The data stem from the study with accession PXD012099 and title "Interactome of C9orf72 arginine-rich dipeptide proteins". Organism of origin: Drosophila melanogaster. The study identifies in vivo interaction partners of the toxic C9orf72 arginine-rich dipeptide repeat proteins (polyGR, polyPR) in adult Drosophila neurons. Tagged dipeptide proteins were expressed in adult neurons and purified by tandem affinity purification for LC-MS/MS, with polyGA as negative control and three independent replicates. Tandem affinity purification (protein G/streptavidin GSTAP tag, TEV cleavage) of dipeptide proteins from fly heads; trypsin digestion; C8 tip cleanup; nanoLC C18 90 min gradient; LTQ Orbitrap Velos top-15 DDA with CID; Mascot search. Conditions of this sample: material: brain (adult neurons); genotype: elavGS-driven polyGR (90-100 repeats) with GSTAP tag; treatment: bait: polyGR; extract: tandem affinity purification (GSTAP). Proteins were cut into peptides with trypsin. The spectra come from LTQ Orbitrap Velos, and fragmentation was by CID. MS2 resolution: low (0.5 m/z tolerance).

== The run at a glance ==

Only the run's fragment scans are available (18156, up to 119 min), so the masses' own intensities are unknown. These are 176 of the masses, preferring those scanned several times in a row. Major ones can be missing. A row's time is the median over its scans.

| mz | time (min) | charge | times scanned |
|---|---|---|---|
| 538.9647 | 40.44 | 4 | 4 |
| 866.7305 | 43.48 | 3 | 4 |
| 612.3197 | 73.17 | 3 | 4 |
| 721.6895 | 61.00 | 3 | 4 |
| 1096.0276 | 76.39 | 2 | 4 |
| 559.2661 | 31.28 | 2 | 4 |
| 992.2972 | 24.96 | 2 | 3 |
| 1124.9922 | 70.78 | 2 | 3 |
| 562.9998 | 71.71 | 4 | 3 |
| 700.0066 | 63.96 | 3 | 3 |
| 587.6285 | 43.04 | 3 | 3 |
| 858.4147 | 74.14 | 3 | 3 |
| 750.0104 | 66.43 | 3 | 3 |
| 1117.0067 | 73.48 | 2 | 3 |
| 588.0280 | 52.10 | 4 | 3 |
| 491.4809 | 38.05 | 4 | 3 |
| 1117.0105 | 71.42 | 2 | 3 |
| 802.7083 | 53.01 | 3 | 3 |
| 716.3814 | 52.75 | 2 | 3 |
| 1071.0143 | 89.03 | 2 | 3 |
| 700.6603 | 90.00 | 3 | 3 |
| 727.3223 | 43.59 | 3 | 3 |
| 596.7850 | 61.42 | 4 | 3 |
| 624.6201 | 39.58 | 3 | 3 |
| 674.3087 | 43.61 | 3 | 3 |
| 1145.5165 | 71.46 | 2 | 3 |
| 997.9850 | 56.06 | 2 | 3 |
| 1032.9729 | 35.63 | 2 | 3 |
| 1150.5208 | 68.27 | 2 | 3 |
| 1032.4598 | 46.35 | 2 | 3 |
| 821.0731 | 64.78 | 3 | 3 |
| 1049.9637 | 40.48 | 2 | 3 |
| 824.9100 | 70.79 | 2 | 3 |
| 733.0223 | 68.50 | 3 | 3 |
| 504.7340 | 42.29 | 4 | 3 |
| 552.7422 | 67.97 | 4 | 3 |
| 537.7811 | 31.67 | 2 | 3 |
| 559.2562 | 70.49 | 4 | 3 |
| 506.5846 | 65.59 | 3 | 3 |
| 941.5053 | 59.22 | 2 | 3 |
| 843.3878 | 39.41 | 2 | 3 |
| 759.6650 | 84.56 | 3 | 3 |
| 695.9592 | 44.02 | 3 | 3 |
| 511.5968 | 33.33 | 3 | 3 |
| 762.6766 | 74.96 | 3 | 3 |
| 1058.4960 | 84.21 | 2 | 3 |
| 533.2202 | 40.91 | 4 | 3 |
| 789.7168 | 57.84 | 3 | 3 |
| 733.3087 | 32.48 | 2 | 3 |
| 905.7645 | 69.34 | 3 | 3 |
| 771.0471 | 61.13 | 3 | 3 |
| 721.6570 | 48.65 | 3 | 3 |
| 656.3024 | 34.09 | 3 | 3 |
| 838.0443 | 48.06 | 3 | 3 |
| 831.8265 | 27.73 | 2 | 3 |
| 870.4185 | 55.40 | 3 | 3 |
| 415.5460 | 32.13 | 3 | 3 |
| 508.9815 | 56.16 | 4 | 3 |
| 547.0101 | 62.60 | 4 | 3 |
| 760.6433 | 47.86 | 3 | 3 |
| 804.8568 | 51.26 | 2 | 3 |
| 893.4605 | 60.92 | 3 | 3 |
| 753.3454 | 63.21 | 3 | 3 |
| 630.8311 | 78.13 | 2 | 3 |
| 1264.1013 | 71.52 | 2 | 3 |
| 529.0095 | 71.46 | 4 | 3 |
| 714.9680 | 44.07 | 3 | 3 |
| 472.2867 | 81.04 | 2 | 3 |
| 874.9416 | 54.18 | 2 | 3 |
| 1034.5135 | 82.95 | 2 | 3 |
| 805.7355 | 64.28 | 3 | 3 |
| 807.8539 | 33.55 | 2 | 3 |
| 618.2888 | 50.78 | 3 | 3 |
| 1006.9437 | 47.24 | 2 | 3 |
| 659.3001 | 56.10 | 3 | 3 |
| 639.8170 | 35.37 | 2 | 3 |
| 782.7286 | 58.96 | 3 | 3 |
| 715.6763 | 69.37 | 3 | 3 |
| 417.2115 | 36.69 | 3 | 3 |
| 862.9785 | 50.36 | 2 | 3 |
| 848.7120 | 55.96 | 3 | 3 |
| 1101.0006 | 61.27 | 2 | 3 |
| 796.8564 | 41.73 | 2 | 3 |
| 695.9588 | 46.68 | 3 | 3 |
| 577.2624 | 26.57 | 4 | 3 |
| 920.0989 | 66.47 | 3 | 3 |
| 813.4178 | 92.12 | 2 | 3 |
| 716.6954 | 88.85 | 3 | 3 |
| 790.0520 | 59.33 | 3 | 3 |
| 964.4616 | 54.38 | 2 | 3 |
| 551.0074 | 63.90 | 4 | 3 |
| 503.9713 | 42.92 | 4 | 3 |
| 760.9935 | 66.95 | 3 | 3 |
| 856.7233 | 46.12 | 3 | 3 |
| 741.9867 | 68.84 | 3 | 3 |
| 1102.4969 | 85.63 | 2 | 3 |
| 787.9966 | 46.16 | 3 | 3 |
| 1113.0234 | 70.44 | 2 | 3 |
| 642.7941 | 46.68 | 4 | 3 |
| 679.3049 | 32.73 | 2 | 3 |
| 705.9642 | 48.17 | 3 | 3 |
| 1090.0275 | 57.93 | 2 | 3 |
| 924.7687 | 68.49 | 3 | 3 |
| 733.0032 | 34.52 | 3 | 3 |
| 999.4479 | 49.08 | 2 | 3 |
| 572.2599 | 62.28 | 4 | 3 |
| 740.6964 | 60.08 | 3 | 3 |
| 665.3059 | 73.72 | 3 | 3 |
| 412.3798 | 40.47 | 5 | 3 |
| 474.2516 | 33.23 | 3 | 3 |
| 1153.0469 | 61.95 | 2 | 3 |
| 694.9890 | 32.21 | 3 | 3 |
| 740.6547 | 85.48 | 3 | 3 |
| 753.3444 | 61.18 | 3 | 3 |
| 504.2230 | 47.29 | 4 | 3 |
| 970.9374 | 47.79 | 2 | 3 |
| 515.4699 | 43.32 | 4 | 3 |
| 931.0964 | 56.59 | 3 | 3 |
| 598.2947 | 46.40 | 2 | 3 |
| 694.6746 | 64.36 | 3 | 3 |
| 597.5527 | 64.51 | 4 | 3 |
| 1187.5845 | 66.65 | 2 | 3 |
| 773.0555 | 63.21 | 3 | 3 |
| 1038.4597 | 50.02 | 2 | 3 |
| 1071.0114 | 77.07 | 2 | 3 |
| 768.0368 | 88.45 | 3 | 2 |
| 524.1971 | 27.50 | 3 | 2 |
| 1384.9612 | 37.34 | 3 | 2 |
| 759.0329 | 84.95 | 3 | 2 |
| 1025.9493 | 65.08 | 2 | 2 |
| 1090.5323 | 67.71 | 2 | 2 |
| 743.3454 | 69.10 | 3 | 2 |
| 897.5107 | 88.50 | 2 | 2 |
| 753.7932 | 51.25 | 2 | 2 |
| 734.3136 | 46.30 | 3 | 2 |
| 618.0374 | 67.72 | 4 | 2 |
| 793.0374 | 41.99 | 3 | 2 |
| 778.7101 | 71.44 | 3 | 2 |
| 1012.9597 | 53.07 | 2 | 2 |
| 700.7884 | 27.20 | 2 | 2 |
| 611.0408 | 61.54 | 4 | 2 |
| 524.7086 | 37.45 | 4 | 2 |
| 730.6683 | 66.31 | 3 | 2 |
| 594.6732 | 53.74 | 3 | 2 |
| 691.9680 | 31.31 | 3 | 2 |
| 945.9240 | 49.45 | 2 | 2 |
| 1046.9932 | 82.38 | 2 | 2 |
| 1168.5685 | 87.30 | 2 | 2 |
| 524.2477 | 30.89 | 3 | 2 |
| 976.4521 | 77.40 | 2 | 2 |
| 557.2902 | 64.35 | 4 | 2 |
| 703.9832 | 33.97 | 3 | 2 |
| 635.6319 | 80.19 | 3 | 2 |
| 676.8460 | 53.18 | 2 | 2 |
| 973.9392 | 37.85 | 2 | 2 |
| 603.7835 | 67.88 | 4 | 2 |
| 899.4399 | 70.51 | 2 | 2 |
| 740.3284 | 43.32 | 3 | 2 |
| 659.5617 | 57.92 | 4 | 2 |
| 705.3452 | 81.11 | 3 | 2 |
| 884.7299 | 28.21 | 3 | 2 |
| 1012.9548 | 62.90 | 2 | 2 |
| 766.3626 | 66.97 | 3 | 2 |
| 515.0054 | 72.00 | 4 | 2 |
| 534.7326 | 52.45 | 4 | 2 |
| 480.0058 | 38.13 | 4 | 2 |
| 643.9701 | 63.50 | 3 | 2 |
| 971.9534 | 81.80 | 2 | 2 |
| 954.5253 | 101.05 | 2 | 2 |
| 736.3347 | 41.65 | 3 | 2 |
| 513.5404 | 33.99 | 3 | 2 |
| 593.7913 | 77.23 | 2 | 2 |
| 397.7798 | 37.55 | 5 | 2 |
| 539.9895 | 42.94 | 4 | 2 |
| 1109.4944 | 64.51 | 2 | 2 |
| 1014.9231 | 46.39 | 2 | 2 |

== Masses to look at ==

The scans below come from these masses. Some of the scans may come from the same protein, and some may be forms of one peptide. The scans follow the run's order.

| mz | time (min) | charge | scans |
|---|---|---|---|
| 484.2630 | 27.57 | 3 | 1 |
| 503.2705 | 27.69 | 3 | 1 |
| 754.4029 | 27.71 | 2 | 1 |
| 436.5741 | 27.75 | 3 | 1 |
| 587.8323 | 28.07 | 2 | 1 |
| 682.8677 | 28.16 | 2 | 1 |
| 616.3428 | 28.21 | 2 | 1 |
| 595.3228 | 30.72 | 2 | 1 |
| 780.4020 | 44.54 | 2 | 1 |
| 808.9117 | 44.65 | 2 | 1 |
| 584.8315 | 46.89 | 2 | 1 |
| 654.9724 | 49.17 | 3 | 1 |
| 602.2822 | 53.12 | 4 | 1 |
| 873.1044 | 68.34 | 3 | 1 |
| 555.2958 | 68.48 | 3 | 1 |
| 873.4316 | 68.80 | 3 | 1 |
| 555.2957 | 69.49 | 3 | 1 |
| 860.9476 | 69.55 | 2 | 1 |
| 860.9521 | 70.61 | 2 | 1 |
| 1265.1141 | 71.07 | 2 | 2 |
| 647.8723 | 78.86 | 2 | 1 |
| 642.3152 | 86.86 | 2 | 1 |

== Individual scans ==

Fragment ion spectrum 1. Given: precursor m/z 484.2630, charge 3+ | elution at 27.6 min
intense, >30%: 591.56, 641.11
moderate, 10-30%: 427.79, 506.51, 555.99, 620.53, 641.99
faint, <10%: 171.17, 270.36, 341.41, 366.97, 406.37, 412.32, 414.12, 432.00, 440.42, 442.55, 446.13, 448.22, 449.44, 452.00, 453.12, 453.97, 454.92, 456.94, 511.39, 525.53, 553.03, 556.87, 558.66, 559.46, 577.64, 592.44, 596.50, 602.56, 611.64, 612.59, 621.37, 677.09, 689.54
Likeliest peptide: AVVAVAGQGAAASNHK, 0.90
Interpreted peaks: b_2 171.17 | b_3 270.36 | b_4 341.41 | y_14+++ 427.79 | b_5 440.42 | y_9++ 442.55 | y_11++ 506.51 | b_6 511.39 | y_12++ 555.99 | y_13++ 591.56 | y_14++ 641.11

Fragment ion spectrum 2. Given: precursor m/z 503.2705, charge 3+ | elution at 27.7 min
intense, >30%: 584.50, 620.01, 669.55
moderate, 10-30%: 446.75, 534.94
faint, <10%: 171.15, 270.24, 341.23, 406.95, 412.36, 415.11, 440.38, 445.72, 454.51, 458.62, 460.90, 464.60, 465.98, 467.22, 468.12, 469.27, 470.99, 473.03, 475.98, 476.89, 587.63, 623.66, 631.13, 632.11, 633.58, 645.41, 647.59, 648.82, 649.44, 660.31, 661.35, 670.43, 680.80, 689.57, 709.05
Likeliest peptide: none found

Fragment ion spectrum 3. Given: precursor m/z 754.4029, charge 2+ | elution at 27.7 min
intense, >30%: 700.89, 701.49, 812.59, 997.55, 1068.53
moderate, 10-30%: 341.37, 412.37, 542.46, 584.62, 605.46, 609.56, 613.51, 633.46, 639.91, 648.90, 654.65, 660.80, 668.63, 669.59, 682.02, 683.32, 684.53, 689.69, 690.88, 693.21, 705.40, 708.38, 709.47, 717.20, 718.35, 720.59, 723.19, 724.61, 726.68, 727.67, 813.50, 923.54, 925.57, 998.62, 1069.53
Likeliest peptide: AVVAVAGQGAAASNH(+57.02)K, 0.65
Interpreted peaks: y_2 or b_4 341.37 | a_5 412.37 | y_4 542.46 | y_12++ 584.62 | y_5 613.51 | y_14++ 669.59 | y_6 684.53 | y_8 812.59 | y_8 isotope 813.50 | y_9-NH3 923.54 | y_10 997.55 | y_10 isotope 998.62 | y_11 1068.53 | y_11 isotope 1069.53

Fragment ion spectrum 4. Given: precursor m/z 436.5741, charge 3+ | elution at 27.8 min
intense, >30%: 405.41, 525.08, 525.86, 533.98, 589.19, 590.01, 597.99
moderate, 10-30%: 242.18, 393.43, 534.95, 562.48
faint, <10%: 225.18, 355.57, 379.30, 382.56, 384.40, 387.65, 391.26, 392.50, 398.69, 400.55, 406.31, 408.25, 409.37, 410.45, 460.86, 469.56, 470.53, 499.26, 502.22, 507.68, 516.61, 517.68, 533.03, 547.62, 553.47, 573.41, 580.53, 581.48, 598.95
Likeliest peptide: IQQEVHANLQK, 0.99
Interpreted peaks: b_2 242.18 | y_7++ 405.41 | b_4 499.26 | y_4 502.22 | y_9++ 533.98 | y_5 573.41 | y_10++ 597.99

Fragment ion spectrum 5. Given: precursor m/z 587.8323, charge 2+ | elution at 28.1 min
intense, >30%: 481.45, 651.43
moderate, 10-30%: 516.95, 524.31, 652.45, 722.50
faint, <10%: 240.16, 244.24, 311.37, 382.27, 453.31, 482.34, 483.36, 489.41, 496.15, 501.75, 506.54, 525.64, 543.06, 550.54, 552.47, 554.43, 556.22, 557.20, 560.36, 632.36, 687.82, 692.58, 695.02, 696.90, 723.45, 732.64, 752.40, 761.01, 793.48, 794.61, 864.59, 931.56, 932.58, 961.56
Likeliest peptide: AAAPAAAPAPAAPK, 0.99
Interpreted peaks: y_2 244.24 | b_4 311.37 | b_5 382.27 | b_6 453.31 | y_11++ 481.45 | y_5 483.36 | y_12++ 516.95 | b_7 524.31 | y_13++ 552.47 | y_6 554.43 | y_7 651.43 | y_7 isotope 652.45 | b_9 692.58 | y_8 722.50 | y_8 isotope 723.45 | y_9 793.48 | y_9 isotope 794.61 | y_10 864.59 | b_12 931.56 | b_12 isotope 932.58 | y_11 961.56

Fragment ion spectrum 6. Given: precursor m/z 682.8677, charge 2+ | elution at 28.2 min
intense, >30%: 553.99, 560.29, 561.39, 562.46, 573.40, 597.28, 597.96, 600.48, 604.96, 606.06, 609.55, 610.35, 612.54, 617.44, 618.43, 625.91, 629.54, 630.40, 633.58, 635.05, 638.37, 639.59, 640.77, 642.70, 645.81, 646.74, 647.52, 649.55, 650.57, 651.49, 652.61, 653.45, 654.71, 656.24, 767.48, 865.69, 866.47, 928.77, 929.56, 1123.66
Likeliest peptide: IQQEVH(+57.02)ANLQK, 0.55
Interpreted peaks: y_9++ 562.46 | y_5 573.40 | y_6 767.48 | y_7 866.47 | y_9 1123.66

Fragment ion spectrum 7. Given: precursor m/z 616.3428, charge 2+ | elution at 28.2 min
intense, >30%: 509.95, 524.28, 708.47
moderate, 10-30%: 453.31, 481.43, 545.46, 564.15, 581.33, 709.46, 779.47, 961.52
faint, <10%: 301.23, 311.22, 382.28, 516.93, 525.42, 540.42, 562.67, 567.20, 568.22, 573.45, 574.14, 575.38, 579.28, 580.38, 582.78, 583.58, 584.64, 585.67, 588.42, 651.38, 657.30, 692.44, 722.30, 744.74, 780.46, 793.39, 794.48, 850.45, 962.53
Likeliest peptide: none found

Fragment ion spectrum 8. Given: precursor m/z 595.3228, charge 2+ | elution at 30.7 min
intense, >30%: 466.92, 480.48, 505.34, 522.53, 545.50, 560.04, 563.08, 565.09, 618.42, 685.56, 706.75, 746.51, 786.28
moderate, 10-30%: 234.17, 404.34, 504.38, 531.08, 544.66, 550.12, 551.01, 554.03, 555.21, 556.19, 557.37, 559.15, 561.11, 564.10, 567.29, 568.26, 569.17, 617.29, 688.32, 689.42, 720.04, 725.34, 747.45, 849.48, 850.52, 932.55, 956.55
Likeliest peptide: AGEGEKLTGLSK, 0.99
Interpreted peaks: y_2 234.17 | y_4 404.34 | y_9++ 466.92 | y_5 505.34 | b_11++ or y_10-H2O++ 522.53 | y_11-H2O++ 551.01 | b_6-NH3 555.21 | y_11++ 560.04 | y_6 618.42 | y_7 746.51 | y_7 isotope 747.45 | y_9 932.55 | b_10 956.55

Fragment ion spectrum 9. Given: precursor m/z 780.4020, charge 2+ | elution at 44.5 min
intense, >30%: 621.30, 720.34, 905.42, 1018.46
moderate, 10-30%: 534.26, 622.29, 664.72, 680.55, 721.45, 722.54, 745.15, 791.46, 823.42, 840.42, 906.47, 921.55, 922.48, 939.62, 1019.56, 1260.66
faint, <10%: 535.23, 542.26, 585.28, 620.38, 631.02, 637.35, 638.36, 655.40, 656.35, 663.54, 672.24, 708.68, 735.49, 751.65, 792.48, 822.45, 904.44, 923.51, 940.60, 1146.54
Likeliest peptide: TVVNQLNAVSTEER, 0.99
Interpreted peaks: y_4 534.26 | y_4 isotope 535.23 | b_5 542.26 | y_5 621.30 | y_5 isotope 622.29 | y_11++ 631.02 | b_6-H2O 637.35 | b_6-NH3 638.36 | b_6 655.40 | y_12++ 680.55 | y_6 720.34 | y_6 isotope 721.45 | y_7 791.46 | y_7 isotope 792.48 | b_8-H2O 822.45 | b_8-NH3 823.42 | b_8 840.42 | y_8 905.42 | y_8 isotope 906.47 | b_9-H2O 921.55 | b_9-NH3 922.48 | b_9-NH3 isotope 923.51 | b_9 939.62 | b_9 isotope 940.60 | y_9 1018.46 | y_9 isotope 1019.56 | y_10 1146.54 | y_11 1260.66

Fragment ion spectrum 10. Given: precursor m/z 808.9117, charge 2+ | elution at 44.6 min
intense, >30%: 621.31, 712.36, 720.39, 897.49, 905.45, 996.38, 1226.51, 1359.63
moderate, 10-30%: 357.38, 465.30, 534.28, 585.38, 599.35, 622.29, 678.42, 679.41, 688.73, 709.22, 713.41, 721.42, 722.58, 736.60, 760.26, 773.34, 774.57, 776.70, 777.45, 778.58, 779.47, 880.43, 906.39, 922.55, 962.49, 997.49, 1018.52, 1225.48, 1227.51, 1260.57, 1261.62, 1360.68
Relative to scan 9, this peptide measures about 57.02 Da heavier. Recurring here: that scan's y_4, y_5, y_6, y_8, y_9 and y_11. Shifted by that mass: that scan's b_5 to 599.35, b_6 to 712.36, b_8 to 897.49, b_9 to 996.38.
Likeliest peptide: (+57.02)-TVVNQLNAVSTEER, 0.75
Interpreted peaks: y_4 534.28 | b_5 599.35 | y_5 621.31 | y_5 isotope 622.29 | b_6 712.36 | b_6 isotope 713.41 | y_6 720.39 | y_6 isotope 721.42 | y_7-H2O 773.34 | b_8-NH3 880.43 | b_8 897.49 | y_8 905.45 | y_8 isotope 906.39 | b_9 996.38 | b_9 isotope 997.49 | y_9 1018.52 | y_11 1260.57 | y_11 isotope 1261.62 | y_12 1359.63 | y_12 isotope 1360.68

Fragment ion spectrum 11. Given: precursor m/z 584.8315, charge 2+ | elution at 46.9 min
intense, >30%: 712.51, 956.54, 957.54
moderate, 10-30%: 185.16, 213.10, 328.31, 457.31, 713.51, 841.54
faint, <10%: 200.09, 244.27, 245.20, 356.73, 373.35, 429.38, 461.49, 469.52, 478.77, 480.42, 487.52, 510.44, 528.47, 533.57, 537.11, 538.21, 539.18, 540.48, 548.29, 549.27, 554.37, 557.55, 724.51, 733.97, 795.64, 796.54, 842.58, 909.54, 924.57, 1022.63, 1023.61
Likeliest peptide: VLNEQPDILK, 0.85
Interpreted peaks: a_2 185.16 | b_2 213.10 | y_3 373.35 | y_8++ 478.77 | y_6 713.51 | b_8 909.54 | y_8 956.54 | y_8 isotope 957.54 | b_9 1022.63

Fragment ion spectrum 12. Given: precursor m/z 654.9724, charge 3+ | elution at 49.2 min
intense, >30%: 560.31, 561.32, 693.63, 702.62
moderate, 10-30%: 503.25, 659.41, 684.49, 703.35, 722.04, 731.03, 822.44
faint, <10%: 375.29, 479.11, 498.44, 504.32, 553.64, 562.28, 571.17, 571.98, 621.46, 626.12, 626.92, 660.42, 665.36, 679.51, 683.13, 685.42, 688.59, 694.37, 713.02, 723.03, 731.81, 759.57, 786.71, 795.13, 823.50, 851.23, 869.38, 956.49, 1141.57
Likeliest peptide: NAHSATTWSGQYVGGAEAR, 0.99
Interpreted peaks: y_3 375.29 | y_5 503.25 | y_6 560.31 | y_6 isotope 561.32 | b_11++ 571.17 | y_7 659.41 | y_7 isotope 660.42 | b_7-H2O 665.36 | b_13-H2O++ 693.63 | b_13++ 702.62 | b_14-H2O++ 722.04 | b_14++ 731.03 | b_15++ 759.57 | b_16++ 795.13 | y_8 822.44 | y_8 isotope 823.50 | b_8 869.38 | b_9 956.49 | b_11 1141.57

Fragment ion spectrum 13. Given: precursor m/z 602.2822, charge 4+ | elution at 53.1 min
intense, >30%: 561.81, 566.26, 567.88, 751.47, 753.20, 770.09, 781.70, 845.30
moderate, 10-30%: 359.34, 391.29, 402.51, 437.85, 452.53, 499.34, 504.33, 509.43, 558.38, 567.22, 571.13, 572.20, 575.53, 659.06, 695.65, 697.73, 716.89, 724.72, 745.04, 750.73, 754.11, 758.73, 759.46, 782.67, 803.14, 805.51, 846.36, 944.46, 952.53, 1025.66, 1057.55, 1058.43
Likeliest peptide: ESLVSVSDSMSDLEKTMDYLR at M+1, 0.35
Interpreted peaks: b_10-H2O++ 509.43 | b_11++ 561.81 | y_4 566.26 | y_4 isotope 567.22 | y_12++ 751.47

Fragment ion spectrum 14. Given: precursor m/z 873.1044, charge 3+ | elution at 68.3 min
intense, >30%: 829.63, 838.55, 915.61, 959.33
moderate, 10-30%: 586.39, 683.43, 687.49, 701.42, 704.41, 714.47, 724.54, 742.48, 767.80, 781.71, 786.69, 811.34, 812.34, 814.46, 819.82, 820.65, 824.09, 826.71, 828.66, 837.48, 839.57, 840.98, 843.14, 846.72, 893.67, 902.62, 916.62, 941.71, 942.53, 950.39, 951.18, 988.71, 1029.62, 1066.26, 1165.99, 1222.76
Likeliest peptide: NEDQTILQNNGNTFLSNGAGQIIR, 0.90
Interpreted peaks: y_5 586.39 | b_6 701.42 | y_7 714.47 | y_14++ 724.54 | y_15++ 781.71 | b_7 814.46 | y_8 828.66 | y_16-H2O++ 829.63 | y_16++ 838.55 | b_15-H2O++ 843.14 | y_17++ 902.62 | y_9 915.61 | y_9 isotope 916.62 | y_18++ 959.33 | y_20++ 1066.26

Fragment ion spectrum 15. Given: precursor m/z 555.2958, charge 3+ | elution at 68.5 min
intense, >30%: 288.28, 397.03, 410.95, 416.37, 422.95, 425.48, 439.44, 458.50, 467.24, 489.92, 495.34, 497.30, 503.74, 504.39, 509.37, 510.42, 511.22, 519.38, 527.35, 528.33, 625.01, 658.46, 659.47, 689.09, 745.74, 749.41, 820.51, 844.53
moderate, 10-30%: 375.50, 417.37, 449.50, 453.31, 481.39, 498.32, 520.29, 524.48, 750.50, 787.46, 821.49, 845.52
Likeliest peptide: YVLEMLEQIQELR, 0.90
Interpreted peaks: y_2 288.28 | b_6++ 375.50 | y_7-H2O++ 449.50 | y_7++ 458.50 | b_8++ 503.74 | y_5 658.46 | y_5 isotope 659.47 | b_11++ 689.09 | b_12++ 745.74 | b_6 749.41 | b_6 isotope 750.50

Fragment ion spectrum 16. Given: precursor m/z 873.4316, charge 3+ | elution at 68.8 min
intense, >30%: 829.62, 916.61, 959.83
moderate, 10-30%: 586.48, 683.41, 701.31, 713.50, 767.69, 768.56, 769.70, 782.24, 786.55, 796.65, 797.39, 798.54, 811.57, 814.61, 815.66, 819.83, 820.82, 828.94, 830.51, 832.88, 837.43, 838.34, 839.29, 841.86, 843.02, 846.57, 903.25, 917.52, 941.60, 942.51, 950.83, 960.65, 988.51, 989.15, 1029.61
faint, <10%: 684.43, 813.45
Compared with scan 14, this peptide measures about 0.98 Da heavier. Shared peaks include scan 14's b_6, b_7 and y_5.
Likeliest peptide: NEDQTILQNNGNTFLSN(+0.98)GAGQIIR, 0.85
Interpreted peaks: y_5 586.48 | b_6-H2O 683.41 | b_6 701.31 | y_15++ 782.24 | y_8-H2O 811.57 | b_7 814.61 | y_8 829.62 | y_16++ 839.29 | y_17++ 903.25 | y_9 916.61 | y_9 isotope 917.52 | b_8 942.51 | y_18++ 959.83 | y_10 1029.61

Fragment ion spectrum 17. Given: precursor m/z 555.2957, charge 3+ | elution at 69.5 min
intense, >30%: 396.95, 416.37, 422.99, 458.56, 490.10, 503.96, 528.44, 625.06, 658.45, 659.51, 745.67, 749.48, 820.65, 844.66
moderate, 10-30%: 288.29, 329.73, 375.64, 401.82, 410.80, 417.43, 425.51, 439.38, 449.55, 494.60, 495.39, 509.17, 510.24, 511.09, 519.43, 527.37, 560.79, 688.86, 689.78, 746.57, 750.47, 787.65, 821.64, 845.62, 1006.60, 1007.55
Same precursor as scan 15. Shared peaks include scan 15's b_6, b_6++, b_8++, b_11++, b_12++, y_2, y_5 and y_7++.
Likeliest peptide: YVLEMLEQIQELR, 0.90
Interpreted peaks: y_2 288.29 | y_5++ 329.73 | b_6++ 375.64 | y_7-H2O++ 449.55 | y_7++ 458.56 | b_8++ 503.96 | y_4-H2O 527.37 | y_5 658.45 | y_5 isotope 659.51 | b_11++ 688.86 | b_12++ 745.67 | b_6 749.48 | b_6 isotope 750.47 | b_8 1006.60 | b_8 isotope 1007.55

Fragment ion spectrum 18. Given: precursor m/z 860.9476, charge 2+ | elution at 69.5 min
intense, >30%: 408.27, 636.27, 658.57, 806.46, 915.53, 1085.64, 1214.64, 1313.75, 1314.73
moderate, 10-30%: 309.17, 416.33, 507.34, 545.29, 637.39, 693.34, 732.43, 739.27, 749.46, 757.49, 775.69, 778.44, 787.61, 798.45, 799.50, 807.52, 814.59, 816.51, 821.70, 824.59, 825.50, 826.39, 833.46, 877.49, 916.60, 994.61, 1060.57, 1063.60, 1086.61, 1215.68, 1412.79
Likeliest peptide: (+57.02)-YVLEMLEQIQELR, 0.15 / YVLEMLE(+57.02)QIQELR, 0.10
The doubt is over which residue is modified.
Interpreted peaks (first sequence): y_4 545.29 | y_5 658.57 | b_5 693.34 | a_6 778.44 | b_6 806.46 | b_6 isotope 807.52 | y_7 915.53 | y_7 isotope 916.60 | b_8 1063.60

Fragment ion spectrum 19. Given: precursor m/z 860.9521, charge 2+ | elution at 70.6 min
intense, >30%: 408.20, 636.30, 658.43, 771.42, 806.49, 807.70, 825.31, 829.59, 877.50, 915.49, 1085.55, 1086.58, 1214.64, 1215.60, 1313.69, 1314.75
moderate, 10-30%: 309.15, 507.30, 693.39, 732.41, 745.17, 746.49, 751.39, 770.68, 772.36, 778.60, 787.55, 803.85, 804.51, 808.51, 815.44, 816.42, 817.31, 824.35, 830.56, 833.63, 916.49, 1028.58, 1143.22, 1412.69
Likeliest peptide: (+57.02)-YVLEMLEQIQELR, 0.20 / YVLE(+57.02)MLEQIQELR, 0.10
The doubt is over which residue is modified.
Interpreted peaks (first sequence): y_5 658.43 | b_5 693.39 | y_12++ 751.39 | b_6 806.49 | y_7 915.49 | y_7 isotope 916.49 | y_8 1028.58

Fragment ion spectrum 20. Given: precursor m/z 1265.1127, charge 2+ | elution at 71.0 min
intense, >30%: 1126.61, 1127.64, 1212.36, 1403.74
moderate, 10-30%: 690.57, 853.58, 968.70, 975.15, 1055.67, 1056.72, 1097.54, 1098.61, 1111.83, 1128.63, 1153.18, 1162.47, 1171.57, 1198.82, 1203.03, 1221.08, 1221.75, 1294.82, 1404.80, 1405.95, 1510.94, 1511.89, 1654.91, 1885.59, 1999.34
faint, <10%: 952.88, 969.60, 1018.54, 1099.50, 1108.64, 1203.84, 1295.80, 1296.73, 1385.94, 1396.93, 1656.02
Likeliest peptide: YVLTGRYDSAPATDGSGTALGWTVA, 0.90
Interpreted peaks: b_6 690.57 | b_7 853.58 | b_8 968.70 | b_8 isotope 969.60 | b_9 1055.67 | b_9 isotope 1056.72 | a_10 1098.61 | b_10-H2O 1108.64 | b_10 1126.61 | b_10 isotope 1127.64 | b_12 1294.82 | b_12 isotope 1295.80 | y_15 1403.74 | y_15 isotope 1404.80 | b_14 1510.94 | b_14 isotope 1511.89 | b_16 1654.91 | b_16 isotope 1656.02

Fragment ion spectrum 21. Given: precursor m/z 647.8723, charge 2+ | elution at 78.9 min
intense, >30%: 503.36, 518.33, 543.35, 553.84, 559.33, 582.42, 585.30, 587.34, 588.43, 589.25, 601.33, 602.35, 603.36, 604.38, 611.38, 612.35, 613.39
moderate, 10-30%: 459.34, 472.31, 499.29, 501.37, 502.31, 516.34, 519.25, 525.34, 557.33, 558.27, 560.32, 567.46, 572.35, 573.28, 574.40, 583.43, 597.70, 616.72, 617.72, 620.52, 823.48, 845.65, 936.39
Likeliest peptide: AAVE(+57.02)NPAIIVAGL, 0.25 / (+57.02)-AAVENPAIIVAGL, 0.15
The doubt is over which residue is modified.
Interpreted peaks (first sequence): y_5 472.31 | b_5-NH3 525.34 | y_6 585.30 | b_8 823.48 | b_9 936.39

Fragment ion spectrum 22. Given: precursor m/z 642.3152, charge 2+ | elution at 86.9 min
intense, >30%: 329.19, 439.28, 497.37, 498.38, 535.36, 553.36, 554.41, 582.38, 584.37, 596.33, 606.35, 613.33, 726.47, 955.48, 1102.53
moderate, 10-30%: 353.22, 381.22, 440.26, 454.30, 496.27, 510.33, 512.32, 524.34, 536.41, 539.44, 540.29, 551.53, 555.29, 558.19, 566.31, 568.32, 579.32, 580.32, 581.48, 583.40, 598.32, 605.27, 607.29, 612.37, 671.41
Likeliest peptide: DLQNSLGNIFY, 0.90
Interpreted peaks: y_2 or a_3 329.19 | b_4-NH3 454.30 | b_5 558.19 | y_5 613.33 | b_6 671.41 | y_6 726.47 | b_9 955.48 | b_10 1102.53

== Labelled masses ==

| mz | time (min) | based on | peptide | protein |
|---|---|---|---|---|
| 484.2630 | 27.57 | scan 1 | AVVAVAGQGAAASNHK | UQCR-C2 |
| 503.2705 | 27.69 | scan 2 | unknown | - |
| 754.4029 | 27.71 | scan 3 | AVVAVAGQGAAASNH(+57.02)K (uncertain) | UQCR-C2, if the peptide is right |
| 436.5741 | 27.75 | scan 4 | IQQEVHANLQK | Bbd |
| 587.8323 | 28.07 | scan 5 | AAAPAAAPAPAAPK | Dlst |
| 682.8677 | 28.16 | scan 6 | IQQEVH(+57.02)ANLQK (uncertain) | Bbd, if the peptide is right |
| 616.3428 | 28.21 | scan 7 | unknown | - |
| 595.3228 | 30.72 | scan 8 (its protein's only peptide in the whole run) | AGEGEKLTGLSK | Neb-cGP (rests on one peptide) |
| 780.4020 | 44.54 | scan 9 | TVVNQLNAVSTEER | UQCR-C2 |
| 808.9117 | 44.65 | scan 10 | (+57.02)-TVVNQLNAVSTEER (uncertain) | UQCR-C2, if the peptide is right |
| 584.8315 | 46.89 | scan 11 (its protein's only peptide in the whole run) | VLNEQPDILK | IP11926p (Q9VBT2) (rests on one peptide) |
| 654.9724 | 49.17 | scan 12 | NAHSATTWSGQYVGGAEAR | Streptavidin (P22629) of Streptomyces avidinii, a contaminant |
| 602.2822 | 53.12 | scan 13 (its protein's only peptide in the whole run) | ESLVSVSDSMSDLEKTMDYLR at M+1 (only a guess) | Mical, if the peptide is right (rests on one peptide) |
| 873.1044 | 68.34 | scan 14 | NEDQTILQNNGNTFLSNGAGQIIR | Bbd |
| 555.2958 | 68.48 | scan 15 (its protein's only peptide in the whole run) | YVLEMLEQIQELR | Sec8 (rests on one peptide) |
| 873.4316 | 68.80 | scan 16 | NEDQTILQNNGNTFLSN(+0.98)GAGQIIR | Bbd |
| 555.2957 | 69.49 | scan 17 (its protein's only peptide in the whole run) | YVLEMLEQIQELR | Sec8 (rests on one peptide) |
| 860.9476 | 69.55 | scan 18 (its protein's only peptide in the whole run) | (+57.02)-YVLEMLEQIQELR (only a guess) | Sec8, if the peptide is right (rests on one peptide) |
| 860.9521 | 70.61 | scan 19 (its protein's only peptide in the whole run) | (+57.02)-YVLEMLEQIQELR (only a guess) | Sec8, if the peptide is right (rests on one peptide) |
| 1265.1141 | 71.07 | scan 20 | YVLTGRYDSAPATDGSGTALGWTVA | Streptavidin (P22629) of Streptomyces avidinii, a contaminant |
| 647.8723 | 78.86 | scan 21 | AAVE(+57.02)NPAIIVAGL (only a guess) | Dlst, if the peptide is right |
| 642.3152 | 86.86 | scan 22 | DLQNSLGNIFY | Bbd |

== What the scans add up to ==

- Scans 1 and 9: 2 peptides of AT02348p (UQCR-C2, Q9VV75). These scans cover residues 150-163 and 256-271 of its 440 residues. Scans 3 and 10 may belong here too.
- Scans 4, 14, 16 and 22: 3 peptides of RH52661p (Bbd, Q8IGD1). These scans cover residues 34-57, 222-232 and 240-250 of its 250 residues. Scan 6 may belong here too.
- Scans 12 and 20: 2 peptides of Streptavidin (P22629, Streptomyces avidinii), a common contaminant. These scans cover residues 78-102 and 109-127 of its 183 residues.